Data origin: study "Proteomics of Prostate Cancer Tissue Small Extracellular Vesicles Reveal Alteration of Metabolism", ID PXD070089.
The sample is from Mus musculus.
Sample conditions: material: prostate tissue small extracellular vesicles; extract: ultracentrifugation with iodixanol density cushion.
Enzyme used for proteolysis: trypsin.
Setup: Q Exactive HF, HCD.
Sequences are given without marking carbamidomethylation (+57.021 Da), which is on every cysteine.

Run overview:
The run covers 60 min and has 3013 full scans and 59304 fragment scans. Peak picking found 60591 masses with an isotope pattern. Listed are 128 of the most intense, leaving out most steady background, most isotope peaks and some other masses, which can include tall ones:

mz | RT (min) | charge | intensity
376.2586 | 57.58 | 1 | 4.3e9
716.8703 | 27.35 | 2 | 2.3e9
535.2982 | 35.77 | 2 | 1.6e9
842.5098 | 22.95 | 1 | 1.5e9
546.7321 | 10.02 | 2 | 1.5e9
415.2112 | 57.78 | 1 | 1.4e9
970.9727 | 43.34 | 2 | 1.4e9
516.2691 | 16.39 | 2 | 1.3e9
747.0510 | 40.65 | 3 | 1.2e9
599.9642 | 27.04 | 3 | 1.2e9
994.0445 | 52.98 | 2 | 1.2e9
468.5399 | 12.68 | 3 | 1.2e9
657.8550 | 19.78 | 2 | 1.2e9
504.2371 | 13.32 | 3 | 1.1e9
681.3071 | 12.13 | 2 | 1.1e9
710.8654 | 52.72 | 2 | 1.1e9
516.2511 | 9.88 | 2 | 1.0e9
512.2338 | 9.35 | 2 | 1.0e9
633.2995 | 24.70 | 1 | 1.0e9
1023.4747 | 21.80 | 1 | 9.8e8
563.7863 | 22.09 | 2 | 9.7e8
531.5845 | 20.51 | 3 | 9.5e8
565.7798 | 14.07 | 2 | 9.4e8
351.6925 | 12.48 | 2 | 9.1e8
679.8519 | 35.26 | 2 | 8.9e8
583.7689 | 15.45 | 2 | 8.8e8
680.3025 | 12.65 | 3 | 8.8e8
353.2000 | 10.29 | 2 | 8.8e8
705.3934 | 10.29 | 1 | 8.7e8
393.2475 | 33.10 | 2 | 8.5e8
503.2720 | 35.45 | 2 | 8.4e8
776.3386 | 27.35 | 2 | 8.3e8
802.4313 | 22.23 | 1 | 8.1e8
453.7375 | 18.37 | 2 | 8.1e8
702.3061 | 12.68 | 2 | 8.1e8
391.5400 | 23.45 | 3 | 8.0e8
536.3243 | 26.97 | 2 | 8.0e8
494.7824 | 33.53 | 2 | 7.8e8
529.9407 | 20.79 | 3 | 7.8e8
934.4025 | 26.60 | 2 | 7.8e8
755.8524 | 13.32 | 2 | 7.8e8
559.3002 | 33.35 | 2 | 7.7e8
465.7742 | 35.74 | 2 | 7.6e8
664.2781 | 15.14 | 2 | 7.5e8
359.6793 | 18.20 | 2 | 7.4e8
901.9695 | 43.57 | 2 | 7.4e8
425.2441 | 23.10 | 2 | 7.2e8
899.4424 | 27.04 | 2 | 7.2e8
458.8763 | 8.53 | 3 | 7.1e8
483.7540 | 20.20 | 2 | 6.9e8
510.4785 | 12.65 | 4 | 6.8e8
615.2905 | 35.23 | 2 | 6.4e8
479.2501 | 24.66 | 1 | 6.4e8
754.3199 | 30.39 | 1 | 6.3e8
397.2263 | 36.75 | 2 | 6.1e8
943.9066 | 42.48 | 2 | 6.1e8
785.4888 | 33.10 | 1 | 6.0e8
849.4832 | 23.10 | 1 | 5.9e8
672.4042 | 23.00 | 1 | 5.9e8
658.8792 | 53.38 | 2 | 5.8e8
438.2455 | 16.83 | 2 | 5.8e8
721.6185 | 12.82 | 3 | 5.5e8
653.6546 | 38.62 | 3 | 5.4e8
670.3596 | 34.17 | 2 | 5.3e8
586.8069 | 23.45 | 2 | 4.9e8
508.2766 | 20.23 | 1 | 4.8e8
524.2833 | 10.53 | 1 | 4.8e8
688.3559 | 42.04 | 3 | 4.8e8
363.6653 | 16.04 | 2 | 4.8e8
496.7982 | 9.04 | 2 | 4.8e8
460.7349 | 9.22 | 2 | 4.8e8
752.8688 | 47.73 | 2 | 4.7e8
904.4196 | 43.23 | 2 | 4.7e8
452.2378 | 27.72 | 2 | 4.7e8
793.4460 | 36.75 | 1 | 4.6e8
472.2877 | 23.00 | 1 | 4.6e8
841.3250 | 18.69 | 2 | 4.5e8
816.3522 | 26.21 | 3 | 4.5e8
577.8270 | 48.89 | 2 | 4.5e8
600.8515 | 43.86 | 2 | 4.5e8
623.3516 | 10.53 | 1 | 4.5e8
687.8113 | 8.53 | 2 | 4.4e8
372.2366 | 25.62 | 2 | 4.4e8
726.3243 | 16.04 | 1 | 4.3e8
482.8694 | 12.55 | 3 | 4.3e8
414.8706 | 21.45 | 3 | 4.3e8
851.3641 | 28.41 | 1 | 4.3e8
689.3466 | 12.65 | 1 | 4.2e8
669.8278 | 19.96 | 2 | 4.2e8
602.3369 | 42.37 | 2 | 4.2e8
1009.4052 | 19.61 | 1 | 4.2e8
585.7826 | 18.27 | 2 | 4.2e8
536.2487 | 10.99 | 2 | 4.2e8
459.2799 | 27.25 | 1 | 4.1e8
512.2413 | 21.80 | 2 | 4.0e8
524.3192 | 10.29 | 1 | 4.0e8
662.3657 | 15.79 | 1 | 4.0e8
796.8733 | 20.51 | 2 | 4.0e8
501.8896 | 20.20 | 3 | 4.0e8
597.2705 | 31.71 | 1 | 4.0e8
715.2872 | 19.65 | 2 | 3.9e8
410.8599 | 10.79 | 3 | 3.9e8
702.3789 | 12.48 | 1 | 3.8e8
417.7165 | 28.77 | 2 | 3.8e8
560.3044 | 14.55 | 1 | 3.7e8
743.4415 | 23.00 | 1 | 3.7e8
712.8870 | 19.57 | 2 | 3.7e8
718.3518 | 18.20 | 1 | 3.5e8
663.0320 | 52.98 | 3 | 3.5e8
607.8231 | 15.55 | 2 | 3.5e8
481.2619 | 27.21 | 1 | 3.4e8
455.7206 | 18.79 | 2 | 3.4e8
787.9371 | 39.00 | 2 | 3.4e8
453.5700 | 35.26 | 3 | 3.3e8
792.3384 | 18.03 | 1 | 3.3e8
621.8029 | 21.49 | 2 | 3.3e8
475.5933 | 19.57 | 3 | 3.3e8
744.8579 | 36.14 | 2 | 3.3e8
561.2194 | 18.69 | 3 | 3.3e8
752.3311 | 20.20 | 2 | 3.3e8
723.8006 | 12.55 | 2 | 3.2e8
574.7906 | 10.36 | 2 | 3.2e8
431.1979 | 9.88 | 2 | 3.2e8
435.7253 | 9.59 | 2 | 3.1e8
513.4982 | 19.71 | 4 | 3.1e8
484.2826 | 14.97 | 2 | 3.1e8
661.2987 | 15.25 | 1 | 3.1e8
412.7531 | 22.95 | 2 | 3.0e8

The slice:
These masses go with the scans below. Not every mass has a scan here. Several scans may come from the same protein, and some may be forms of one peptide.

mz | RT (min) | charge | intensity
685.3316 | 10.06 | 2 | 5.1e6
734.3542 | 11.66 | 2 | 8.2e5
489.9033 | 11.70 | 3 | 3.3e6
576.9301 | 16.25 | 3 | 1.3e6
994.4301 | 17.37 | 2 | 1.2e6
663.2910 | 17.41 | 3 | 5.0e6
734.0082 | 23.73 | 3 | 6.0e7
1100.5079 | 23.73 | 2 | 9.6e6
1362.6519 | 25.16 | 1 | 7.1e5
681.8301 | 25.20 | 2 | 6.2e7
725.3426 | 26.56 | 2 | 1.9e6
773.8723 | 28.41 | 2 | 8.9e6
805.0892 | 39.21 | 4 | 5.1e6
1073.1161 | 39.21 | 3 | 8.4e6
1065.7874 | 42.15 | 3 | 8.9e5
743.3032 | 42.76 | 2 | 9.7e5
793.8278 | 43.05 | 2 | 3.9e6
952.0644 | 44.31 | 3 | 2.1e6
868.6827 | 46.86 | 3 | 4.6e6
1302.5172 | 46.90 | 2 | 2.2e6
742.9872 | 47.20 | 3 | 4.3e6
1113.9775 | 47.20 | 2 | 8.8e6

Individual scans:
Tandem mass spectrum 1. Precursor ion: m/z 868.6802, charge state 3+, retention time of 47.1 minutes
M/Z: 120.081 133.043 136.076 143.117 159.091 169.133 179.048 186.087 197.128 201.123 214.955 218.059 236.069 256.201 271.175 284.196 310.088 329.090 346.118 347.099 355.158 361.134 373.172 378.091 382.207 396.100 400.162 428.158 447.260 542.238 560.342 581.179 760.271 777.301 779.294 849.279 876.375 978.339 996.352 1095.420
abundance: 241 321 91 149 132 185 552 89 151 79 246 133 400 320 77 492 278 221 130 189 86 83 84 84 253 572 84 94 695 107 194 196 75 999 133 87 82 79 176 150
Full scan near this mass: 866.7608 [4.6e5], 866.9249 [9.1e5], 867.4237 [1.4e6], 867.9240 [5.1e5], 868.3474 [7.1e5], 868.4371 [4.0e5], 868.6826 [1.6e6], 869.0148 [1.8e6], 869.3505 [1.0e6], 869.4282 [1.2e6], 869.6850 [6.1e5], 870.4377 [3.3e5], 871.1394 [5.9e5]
Candidate peptides:
* EGCVCDAGFVLSGDTCVPVGQCGC	90%
Source protein: Mucin-2 (Fcgbpl1, E9PVG8)
What each peak is:
179.048: y1
236.069: y2
396.100: y3
581.179: y5
777.301: y7
876.375: y8
347.099: b3
849.279: b8
996.352: b9
1095.420: b10
218.059: y2-H2O
378.091: y3-H2O
760.271: y7-NH3
329.090: b3-H2O
428.158: b4-H2O
978.339: b9-H2O
169.133: internal VP-CO
186.087: internal GQ
197.128: internal VP
201.123: internal LS
346.118: internal GQC
361.134: internal SGDT
373.172: internal LSGD
382.207: internal PVGQ
447.260: internal FVLS
542.238: internal PVGQC
120.081: imm. F
133.043: imm. C(cam)

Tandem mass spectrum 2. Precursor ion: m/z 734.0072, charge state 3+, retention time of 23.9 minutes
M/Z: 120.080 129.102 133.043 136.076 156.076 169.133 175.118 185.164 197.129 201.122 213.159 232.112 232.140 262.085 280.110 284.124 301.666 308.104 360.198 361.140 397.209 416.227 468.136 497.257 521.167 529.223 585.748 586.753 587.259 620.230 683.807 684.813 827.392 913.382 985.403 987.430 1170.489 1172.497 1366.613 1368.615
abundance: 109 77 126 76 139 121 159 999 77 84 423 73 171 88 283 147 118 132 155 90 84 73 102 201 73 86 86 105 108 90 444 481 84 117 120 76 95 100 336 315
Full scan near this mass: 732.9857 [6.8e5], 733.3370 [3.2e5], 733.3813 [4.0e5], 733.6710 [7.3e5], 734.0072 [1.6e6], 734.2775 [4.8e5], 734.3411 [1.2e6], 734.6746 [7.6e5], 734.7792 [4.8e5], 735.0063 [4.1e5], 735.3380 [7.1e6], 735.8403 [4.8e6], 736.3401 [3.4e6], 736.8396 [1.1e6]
Candidate peptides:
* VLSGDTCVPVGQCGCLHQGR	90%
Source protein: Mucin-2 (Fcgbpl1, E9PVG8)
What each peak is:
175.118: y1
232.140: y2
360.198: y3
497.257: y4
827.392: y7
987.430: y8
1172.497: y10
586.753: y10^2
1368.615: y12
684.813: y12^2
213.159: b2
185.164: a2
169.133: internal VP-CO
197.129: internal VP
201.122: internal LS
262.085: internal TC
133.043: imm. C(cam)
587.259: y10^2 isotope

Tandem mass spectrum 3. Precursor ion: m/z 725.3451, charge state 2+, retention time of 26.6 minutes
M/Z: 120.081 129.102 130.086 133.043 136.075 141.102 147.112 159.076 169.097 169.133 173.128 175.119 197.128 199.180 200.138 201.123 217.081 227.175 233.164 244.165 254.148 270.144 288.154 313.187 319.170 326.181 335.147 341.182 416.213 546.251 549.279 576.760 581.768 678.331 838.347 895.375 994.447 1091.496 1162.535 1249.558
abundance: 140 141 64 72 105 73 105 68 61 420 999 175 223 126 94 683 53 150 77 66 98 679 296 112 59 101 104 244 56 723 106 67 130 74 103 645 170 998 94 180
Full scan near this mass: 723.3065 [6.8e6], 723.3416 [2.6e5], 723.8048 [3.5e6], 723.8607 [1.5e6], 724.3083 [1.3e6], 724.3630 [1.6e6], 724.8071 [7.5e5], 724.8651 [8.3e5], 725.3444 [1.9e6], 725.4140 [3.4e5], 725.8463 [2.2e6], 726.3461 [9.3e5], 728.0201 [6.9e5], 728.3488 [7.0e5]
Candidate peptides:
* SLSAPVGCETICR	99%
Source protein: Mucin-2 (Fcgbpl1, E9PVG8)
What each peak is:
175.119: y1
335.147: y2
549.279: y4
678.331: y5
838.347: y6
895.375: y7
994.447: y8
1091.496: y9
546.251: y9^2
1162.535: y10
581.768: y10^2
1249.558: y11
201.123: b2
288.154: b3
270.144: b3-H2O
341.182: b4-H2O
173.128: a2
141.102: internal AP-CO
159.076: internal SA
169.097: internal AP
169.133: internal PV-CO
197.128: internal PV
254.148: internal PVG
133.043: imm. C(cam)

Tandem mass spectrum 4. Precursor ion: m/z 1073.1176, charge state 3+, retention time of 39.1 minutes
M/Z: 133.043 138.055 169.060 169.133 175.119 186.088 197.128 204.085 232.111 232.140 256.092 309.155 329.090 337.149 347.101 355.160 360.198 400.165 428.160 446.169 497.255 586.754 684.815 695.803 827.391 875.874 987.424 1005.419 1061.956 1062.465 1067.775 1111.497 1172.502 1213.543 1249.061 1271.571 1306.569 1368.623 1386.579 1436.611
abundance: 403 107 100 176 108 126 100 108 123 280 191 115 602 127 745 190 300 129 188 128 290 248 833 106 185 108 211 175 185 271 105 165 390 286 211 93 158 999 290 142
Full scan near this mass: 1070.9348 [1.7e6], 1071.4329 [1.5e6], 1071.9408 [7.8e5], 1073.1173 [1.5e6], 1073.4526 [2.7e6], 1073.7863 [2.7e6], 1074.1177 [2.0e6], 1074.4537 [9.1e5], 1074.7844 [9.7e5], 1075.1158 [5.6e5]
Relative to scan 2, the neutral mass is about 1017.33 Da heavier. Shared peaks include scan 2's y3, y4, y7, y8, y10, y10^2, y12 and y12^2.
Candidate peptides:
* EGCVCDAGFVLSGDTCVPVGQCGCLHQGR + a sodium ion in place of a proton (+21.982 Da) (site open)	90%
Source protein: Mucin-2 (Fcgbpl1, E9PVG8)
What each peak is:
175.119: y1
232.140: y2
360.198: y3
497.255: y4
827.391: y7
987.424: y8
1172.502: y10
586.754: y10^2
1271.571: y11
1368.623: y12
684.815: y12^2
1005.419: y18^2
1061.956: y19^2
1111.497: y20^2
1213.543: y22^2
1249.061: y23^2
1306.569: y24^2
1386.579: y25^2
347.101: b3
446.169: b4
169.060: b2-H2O
329.090: b3-H2O
428.160: b4-H2O
169.133: internal VP-CO
186.088: internal GQ
197.128: internal VP
133.043: imm. C(cam)
1062.465: y19^2 isotope

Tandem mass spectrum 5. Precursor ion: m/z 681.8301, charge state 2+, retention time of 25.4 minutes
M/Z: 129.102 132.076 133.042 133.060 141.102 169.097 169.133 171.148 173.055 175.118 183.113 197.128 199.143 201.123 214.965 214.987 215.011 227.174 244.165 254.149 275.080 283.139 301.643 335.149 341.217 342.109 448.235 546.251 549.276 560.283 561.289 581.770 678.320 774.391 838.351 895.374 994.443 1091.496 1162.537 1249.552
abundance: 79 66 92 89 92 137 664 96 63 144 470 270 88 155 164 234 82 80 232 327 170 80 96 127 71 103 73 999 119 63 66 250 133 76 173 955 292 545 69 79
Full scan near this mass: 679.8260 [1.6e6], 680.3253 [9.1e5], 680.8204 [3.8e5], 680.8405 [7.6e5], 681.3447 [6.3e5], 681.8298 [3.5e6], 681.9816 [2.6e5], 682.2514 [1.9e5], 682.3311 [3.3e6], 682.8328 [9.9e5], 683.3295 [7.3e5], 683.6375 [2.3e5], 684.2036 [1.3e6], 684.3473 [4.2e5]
Compared with scan 3, this peptide measures about 87.03 Da lighter. Recurring here: that scan's y6, y7, y8, y9, y9^2, y10, y10^2 and y11. Moved by the same mass: scan 3's b3 to 201.123 (b2 here).
Candidate peptides:
* LSAPVGCETICR	99%
Source protein: Mucin-2 (Fcgbpl1, E9PVG8)
What each peak is:
175.118: y1
335.149: y2
448.235: y3
549.276: y4
678.320: y5
838.351: y6
895.374: y7
994.443: y8
1091.496: y9
546.251: y9^2
1162.537: y10
581.770: y10^2
1249.552: y11
201.123: b2
183.113: b2-H2O
254.149: b3-H2O
244.165: a3
141.102: internal AP-CO
169.097: internal AP
169.133: internal PV-CO
197.128: internal PV
133.042: imm. C(cam)

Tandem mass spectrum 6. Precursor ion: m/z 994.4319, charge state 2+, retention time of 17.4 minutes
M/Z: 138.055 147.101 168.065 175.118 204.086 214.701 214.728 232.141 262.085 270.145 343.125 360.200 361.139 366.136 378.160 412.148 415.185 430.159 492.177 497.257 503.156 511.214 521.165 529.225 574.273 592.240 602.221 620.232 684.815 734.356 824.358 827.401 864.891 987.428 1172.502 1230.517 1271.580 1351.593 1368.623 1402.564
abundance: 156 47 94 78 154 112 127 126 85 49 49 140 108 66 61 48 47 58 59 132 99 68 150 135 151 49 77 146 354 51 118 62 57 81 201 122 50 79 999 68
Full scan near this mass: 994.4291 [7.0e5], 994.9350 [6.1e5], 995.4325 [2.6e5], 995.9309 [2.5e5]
Against scan 2, the neutral mass is about 212.15 Da lighter. Recurring here: that scan's y2, y3, y4, y7, y8, y10, y12 and y12^2.
Candidate peptides:
* SGDTCVPVGQCGCLHQGR	99%
Source protein: Mucin-2 (Fcgbpl1, E9PVG8)
What each peak is:
175.118: y1
232.141: y2
360.200: y3
497.257: y4
827.401: y7
987.428: y8
1172.502: y10
1271.580: y11
1368.623: y12
684.815: y12^2
734.356: y13^2
864.891: y15^2
361.139: b4
521.165: b5
620.232: b6
1351.593: y12-NH3
343.125: b4-H2O
503.156: b5-H2O
602.221: b6-H2O
592.240: a6
262.085: internal TC

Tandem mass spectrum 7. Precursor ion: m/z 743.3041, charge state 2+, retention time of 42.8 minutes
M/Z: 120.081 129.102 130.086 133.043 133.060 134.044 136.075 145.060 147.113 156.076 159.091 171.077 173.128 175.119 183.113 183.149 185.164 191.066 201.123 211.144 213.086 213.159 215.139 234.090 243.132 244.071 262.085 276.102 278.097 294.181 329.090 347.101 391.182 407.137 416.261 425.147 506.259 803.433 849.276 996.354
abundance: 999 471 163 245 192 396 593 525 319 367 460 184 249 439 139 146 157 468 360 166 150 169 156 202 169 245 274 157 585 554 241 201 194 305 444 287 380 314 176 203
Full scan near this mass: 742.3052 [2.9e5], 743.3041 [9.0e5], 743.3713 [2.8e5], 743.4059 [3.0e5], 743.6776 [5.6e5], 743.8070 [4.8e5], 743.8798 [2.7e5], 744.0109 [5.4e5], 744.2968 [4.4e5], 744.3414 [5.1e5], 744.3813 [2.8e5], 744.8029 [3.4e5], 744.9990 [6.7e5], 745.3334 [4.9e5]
Relative to scan 1, this peptide measures about 1118.43 Da lighter. Recurring here: that scan's b3, b8 and b9.
Candidate peptides:
* EGCVCDAGFVLSGD	99%
Source protein: Mucin-2 (Fcgbpl1, E9PVG8)
What each peak is:
134.044: y1
191.066: y2
278.097: y3
391.182: y4
347.101: b3
849.276: b8
996.354: b9
329.090: b3-H2O
120.081: imm. F
133.043: imm. C(cam)

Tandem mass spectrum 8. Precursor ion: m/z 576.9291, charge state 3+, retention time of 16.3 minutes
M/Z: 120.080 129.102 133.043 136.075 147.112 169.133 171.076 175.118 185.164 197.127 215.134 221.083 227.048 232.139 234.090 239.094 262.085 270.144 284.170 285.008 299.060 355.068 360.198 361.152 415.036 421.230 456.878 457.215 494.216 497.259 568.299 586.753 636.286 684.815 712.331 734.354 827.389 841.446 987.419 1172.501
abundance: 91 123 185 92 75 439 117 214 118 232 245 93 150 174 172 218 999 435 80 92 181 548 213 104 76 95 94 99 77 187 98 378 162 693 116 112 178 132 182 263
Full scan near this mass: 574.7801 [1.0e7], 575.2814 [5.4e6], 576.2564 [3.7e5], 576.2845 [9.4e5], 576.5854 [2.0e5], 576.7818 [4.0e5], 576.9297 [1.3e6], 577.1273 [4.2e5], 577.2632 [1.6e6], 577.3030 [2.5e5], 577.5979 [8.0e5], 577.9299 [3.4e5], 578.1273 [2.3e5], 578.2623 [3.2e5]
Compared with scan 6, this peptide measures about 259.08 Da lighter. The peaks in common include scan 6's y2, y3, y4, y7, y8, y10, y12^2 and y13^2. Shifted by that mass: scan 6's b5 to 262.085 (b2 here), b6 to 361.152 (b3 here).
Candidate peptides:
* TCVPVGQCGCLHQGR	99%
Source protein: Mucin-2 (Fcgbpl1, E9PVG8)
What each peak is:
175.118: y1
232.139: y2
360.198: y3
497.259: y4
827.389: y7
987.419: y8
494.216: y8^2
1172.501: y10
586.753: y10^2
636.286: y11^2
684.815: y12^2
456.878: y12^3
734.354: y13^2
262.085: b2
361.152: b3
234.090: a2
169.133: internal VP-CO
197.127: internal VP
133.043: imm. C(cam)
457.215: y12^3 isotope

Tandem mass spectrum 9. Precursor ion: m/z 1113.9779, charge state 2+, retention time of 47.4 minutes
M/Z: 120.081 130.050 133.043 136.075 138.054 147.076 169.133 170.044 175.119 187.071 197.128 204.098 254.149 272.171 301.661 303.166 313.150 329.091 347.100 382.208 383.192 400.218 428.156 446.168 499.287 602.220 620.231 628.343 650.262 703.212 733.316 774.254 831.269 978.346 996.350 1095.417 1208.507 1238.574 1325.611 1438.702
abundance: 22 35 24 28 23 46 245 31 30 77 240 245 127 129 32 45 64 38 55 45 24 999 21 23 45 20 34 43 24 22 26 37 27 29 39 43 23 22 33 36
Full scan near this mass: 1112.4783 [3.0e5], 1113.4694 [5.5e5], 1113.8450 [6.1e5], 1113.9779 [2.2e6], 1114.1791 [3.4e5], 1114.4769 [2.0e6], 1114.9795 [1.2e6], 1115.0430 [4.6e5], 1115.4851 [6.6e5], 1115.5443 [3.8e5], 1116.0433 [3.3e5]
Against scan 1, the neutral mass is about 377.08 Da lighter. Shared peaks include that scan's b3, b9 and b10. Moved by the same mass: that scan's y5 to 204.098 (y2 here), y7 to 400.218 (y4 here), y8 to 499.287 (y5 here).
Candidate peptides:
* EGCVCDAGFVLSGDTCVPVGQ	99%
Source protein: Mucin-2 (Fcgbpl1, E9PVG8)
What each peak is:
147.076: y1
204.098: y2
303.166: y3
400.218: y4
499.287: y5
187.071: b2
347.100: b3
446.168: b4
996.350: b9
1095.417: b10
1208.507: b11
130.050: y1-NH3
382.208: y4-H2O
383.192: y4-NH3
329.091: b3-H2O
428.156: b4-H2O
703.212: b6-H2O
774.254: b7-H2O
831.269: b8-H2O
978.346: b9-H2O
169.133: internal VP-CO
197.128: internal VP
254.149: internal PVG
120.081: imm. F
133.043: imm. C(cam)

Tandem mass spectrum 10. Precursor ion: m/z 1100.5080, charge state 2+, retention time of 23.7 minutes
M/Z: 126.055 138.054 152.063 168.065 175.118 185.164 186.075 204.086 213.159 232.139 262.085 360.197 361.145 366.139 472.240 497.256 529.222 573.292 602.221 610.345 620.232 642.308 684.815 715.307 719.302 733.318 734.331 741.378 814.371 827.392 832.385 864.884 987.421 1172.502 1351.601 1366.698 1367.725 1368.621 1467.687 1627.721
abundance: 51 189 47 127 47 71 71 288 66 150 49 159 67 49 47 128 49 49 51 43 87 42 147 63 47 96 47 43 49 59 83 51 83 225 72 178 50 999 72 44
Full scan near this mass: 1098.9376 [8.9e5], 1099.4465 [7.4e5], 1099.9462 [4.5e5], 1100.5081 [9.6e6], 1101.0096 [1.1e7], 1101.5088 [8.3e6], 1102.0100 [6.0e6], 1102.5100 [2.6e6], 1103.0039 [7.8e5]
The same neutral mass as scan 2, at another charge and at about the same time. Shared peaks include scan 2's y2, y3, y4, y7, y8, y10, y12 and y12^2.
Candidate peptides:
* VLSGDTCVPVGQCGCLHQGR	99%
Source protein: Mucin-2 (Fcgbpl1, E9PVG8)
What each peak is:
175.118: y1
232.139: y2
360.197: y3
497.256: y4
610.345: y5
827.392: y7
987.421: y8
1172.502: y10
1368.621: y12
684.815: y12^2
1467.687: y13
1627.721: y14
814.371: y14^2
864.884: y15^2
213.159: b2
472.240: b5
573.292: b6
733.318: b7
832.385: b8
1351.601: y12-NH3
715.307: b7-H2O
185.164: a2
262.085: internal TC

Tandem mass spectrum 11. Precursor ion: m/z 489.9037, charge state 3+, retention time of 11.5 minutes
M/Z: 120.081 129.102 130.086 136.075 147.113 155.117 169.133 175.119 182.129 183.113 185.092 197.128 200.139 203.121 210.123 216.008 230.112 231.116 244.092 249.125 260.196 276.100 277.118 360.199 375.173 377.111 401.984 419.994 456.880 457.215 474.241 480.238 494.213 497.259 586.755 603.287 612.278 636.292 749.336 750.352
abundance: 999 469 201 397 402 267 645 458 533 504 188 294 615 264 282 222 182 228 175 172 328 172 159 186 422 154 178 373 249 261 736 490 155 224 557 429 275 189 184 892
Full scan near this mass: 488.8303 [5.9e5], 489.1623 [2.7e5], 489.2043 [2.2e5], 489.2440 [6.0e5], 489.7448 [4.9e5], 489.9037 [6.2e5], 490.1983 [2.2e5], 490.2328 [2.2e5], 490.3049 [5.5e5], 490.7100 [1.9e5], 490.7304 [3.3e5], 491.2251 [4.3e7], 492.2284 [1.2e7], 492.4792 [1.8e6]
Against scan 8, this peptide measures about 261.08 Da lighter. Recurring here: that scan's y1, y3, y4, y8^2, y10^2, y11^2 and y12^3.
Candidate peptides:
* VPVGQCGCLHQGR	99%
Source protein: Mucin-2 (Fcgbpl1, E9PVG8)
What each peak is:
175.119: y1
360.199: y3
497.259: y4
494.213: y8^2
586.755: y10^2
636.292: y11^2
456.880: y12^3
197.128: b2
480.238: y4-NH3
169.133: a2
457.215: y12^3 isotope

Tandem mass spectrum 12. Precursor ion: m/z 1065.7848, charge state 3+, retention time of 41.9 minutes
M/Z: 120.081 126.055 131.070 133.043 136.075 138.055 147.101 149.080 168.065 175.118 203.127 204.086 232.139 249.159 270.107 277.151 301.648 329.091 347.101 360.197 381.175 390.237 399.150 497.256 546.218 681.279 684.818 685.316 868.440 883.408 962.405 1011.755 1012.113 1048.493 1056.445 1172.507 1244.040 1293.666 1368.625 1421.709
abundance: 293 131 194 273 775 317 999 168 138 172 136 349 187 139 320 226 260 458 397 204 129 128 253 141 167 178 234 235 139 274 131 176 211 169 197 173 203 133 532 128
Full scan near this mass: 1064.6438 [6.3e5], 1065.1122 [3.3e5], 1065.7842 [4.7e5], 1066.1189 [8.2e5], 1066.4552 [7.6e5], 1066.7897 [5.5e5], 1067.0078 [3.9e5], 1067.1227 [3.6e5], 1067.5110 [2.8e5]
Against scan 4, the neutral mass is about 22.00 Da lighter. Recurring here: scan 4's b3, y1, y2, y3, y4, y10, y12 and y12^2.
Candidate peptides:
* EGCVCDAGFVLSGDTCVPVGQCGCLHQGR	90%
Source protein: Mucin-2 (Fcgbpl1, E9PVG8)
What each peak is:
175.118: y1
232.139: y2
360.197: y3
497.256: y4
1172.507: y10
1368.625: y12
684.818: y12^2
347.101: b3
329.091: b3-H2O
120.081: imm. F
133.043: imm. C(cam)
685.316: y12^2 isotope

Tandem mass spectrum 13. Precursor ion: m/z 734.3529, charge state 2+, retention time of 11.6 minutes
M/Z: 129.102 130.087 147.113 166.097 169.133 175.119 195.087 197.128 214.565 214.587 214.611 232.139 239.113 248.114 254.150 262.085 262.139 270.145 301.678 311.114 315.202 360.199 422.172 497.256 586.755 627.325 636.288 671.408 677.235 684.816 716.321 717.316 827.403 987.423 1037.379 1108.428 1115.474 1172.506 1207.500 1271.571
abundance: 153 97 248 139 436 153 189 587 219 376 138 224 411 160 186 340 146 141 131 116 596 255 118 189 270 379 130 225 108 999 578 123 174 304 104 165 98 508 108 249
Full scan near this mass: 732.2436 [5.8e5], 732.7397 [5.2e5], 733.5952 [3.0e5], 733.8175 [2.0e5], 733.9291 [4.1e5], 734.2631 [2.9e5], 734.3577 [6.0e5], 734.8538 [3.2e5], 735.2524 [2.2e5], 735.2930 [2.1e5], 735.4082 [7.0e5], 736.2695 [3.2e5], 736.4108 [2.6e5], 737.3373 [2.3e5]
Same neutral mass as scan 11, in a different charge state and at about the same time. The peaks in common include that scan's b2, y1, y3, y4, y10^2 and y11^2.
Candidate peptides:
* VPVGQCGCLHQGR	99%
Source protein: Mucin-2 (Fcgbpl1, E9PVG8)
What each peak is:
175.119: y1
232.139: y2
360.199: y3
497.256: y4
987.423: y8
1115.474: y9
1172.506: y10
586.755: y10^2
1271.571: y11
636.288: y11^2
684.816: y12^2
197.128: b2
169.133: a2
254.150: internal PVG

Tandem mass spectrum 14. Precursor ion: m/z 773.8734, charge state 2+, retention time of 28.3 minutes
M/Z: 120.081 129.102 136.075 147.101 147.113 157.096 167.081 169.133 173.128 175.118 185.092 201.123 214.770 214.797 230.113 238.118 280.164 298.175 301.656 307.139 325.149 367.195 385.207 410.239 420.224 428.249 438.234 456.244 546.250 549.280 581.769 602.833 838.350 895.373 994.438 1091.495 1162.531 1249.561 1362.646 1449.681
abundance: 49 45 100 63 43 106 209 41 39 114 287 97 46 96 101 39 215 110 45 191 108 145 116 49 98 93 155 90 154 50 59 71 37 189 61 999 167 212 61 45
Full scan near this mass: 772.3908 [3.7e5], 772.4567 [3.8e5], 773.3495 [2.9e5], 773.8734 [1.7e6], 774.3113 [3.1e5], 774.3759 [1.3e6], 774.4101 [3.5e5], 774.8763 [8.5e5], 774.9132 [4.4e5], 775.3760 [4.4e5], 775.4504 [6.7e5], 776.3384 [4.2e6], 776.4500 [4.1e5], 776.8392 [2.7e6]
Compared with scan 3, the neutral mass is about 97.06 Da heavier. Recurring here: that scan's y6, y7, y8, y9, y9^2, y10, y10^2 and y11. Shifted by that mass: that scan's b2 to 298.175 (b3 here), b3 to 385.207 (b4 here).
Candidate peptides:
* PSLSAPVGCETICR	99%
Source protein: Mucin-2 (Fcgbpl1, E9PVG8)
What each peak is:
175.118: y1
549.280: y4
838.350: y6
895.373: y7
994.438: y8
1091.495: y9
546.250: y9^2
1162.531: y10
581.769: y10^2
1249.561: y11
1362.646: y12
1449.681: y13
185.092: b2
298.175: b3
385.207: b4
456.244: b5
167.081: b2-H2O
280.164: b3-H2O
367.195: b4-H2O
438.234: b5-H2O
157.096: a2
428.249: a5
173.128: internal SL-CO
201.123: internal SL

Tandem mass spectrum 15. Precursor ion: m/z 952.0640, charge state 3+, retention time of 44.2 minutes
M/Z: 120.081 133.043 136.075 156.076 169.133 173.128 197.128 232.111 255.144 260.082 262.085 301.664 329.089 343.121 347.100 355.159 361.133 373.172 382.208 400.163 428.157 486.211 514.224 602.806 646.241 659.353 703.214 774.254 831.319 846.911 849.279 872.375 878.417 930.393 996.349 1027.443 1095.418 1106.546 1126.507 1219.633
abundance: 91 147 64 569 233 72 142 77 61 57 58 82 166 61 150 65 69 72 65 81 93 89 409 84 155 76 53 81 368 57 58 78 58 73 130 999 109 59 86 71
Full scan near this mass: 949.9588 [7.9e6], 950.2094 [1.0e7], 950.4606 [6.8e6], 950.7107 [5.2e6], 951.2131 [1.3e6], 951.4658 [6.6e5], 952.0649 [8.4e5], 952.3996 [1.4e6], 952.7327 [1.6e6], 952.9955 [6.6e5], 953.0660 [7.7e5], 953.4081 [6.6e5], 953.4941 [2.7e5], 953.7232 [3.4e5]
Relative to scan 1, this peptide measures about 250.15 Da heavier. Recurring here: that scan's b3, b8, b9 and b10. Moved by the same mass: that scan's y2 to 486.211 (y4 here), y3 to 646.241 (y5 here), y5 to 831.319 (y7 here), y7 to 1027.443 (y9 here), y8 to 1126.507 (y10 here).
Candidate peptides:
* EGCVCDAGFVLSGDTCVPVGQCGCLH	90%
Source protein: Mucin-2 (Fcgbpl1, E9PVG8)
What each peak is:
156.076: y1
486.211: y4
646.241: y5
831.319: y7
930.393: y8
1027.443: y9
514.224: y9^2
1126.507: y10
347.100: b3
849.279: b8
996.349: b9
1095.418: b10
329.089: b3-H2O
428.157: b4-H2O
703.214: b6-H2O
774.254: b7-H2O
169.133: internal VP-CO
197.128: internal VP
262.085: internal TC
361.133: internal SGDT
373.172: internal LSGD
382.208: internal PVGQ
120.081: imm. F
133.043: imm. C(cam)

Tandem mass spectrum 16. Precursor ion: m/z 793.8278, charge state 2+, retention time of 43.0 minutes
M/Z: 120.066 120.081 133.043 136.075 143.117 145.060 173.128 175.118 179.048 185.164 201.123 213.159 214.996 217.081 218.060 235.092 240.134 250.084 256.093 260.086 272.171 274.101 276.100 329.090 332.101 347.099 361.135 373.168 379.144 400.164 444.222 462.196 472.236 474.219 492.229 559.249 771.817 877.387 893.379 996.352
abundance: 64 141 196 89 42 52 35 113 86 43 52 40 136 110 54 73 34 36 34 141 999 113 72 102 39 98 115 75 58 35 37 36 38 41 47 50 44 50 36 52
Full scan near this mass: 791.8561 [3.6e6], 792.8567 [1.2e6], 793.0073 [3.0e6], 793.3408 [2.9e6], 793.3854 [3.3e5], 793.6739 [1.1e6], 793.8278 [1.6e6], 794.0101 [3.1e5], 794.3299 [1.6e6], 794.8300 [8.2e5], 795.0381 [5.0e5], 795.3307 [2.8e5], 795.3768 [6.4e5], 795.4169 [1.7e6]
Compared with scan 7, this peptide measures about 101.05 Da heavier. Shared peaks include scan 7's b3 and b9. Shifted by that mass: scan 7's y1 to 235.092 (y2 here), y3 to 379.144 (y4 here), y4 to 492.229 (y5 here).
Candidate peptides:
* EGCVCDAGFVLSGDT	90%
Source protein: Mucin-2 (Fcgbpl1, E9PVG8)
What each peak is:
120.066: y1
235.092: y2
379.144: y4
492.229: y5
347.099: b3
996.352: b9
217.081: y2-H2O
274.101: y3-H2O
361.135: y4-H2O
474.219: y5-H2O
329.090: b3-H2O
260.086: internal SGD
373.168: internal LSGD
120.081: imm. F
133.043: imm. C(cam)

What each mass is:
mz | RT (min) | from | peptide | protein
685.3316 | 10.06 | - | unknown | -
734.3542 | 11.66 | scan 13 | VPVGQCGCLHQGR | Fcgbpl1
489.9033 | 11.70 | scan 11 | VPVGQCGCLHQGR | Fcgbpl1
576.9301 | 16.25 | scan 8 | TCVPVGQCGCLHQGR | Fcgbpl1
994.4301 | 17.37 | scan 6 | SGDTCVPVGQCGCLHQGR | Fcgbpl1
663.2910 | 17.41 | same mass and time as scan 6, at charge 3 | SGDTCVPVGQCGCLHQGR | Fcgbpl1
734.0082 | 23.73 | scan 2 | VLSGDTCVPVGQCGCLHQGR | Fcgbpl1
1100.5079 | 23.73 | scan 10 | VLSGDTCVPVGQCGCLHQGR | Fcgbpl1
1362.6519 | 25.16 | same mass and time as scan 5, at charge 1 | LSAPVGCETICR | Fcgbpl1
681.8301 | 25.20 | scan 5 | LSAPVGCETICR | Fcgbpl1
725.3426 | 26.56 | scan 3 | SLSAPVGCETICR | Fcgbpl1
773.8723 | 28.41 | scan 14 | PSLSAPVGCETICR | Fcgbpl1
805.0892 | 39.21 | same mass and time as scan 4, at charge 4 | EGCVCDAGFVLSGDTCVPVGQCGCLHQGR with a sodium ion in place of a proton (+21.982 Da) (unlocalised) | Fcgbpl1
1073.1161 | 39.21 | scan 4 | EGCVCDAGFVLSGDTCVPVGQCGCLHQGR plus a sodium ion in place of a proton (+21.982 Da), site not determined | Fcgbpl1
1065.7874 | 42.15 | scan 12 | EGCVCDAGFVLSGDTCVPVGQCGCLHQGR | Fcgbpl1
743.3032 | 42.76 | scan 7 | EGCVCDAGFVLSGD | Fcgbpl1
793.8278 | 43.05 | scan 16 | EGCVCDAGFVLSGDT | Fcgbpl1
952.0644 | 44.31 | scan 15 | EGCVCDAGFVLSGDTCVPVGQCGCLH | Fcgbpl1
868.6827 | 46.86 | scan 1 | EGCVCDAGFVLSGDTCVPVGQCGC | Fcgbpl1
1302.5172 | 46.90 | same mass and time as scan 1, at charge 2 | EGCVCDAGFVLSGDTCVPVGQCGC | Fcgbpl1
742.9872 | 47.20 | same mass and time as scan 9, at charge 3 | EGCVCDAGFVLSGDTCVPVGQ | Fcgbpl1
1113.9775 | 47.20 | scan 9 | EGCVCDAGFVLSGDTCVPVGQ | Fcgbpl1

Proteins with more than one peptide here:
- Scans 1, 2, 3, 4, 5, 6, 7, 8, 9, 10, 11, 12, 13, 14, 15 and 16: 13 peptides of Mucin-2 (Fcgbpl1, E9PVG8). These scans cover residues 1934-1976 of its 2581 residues.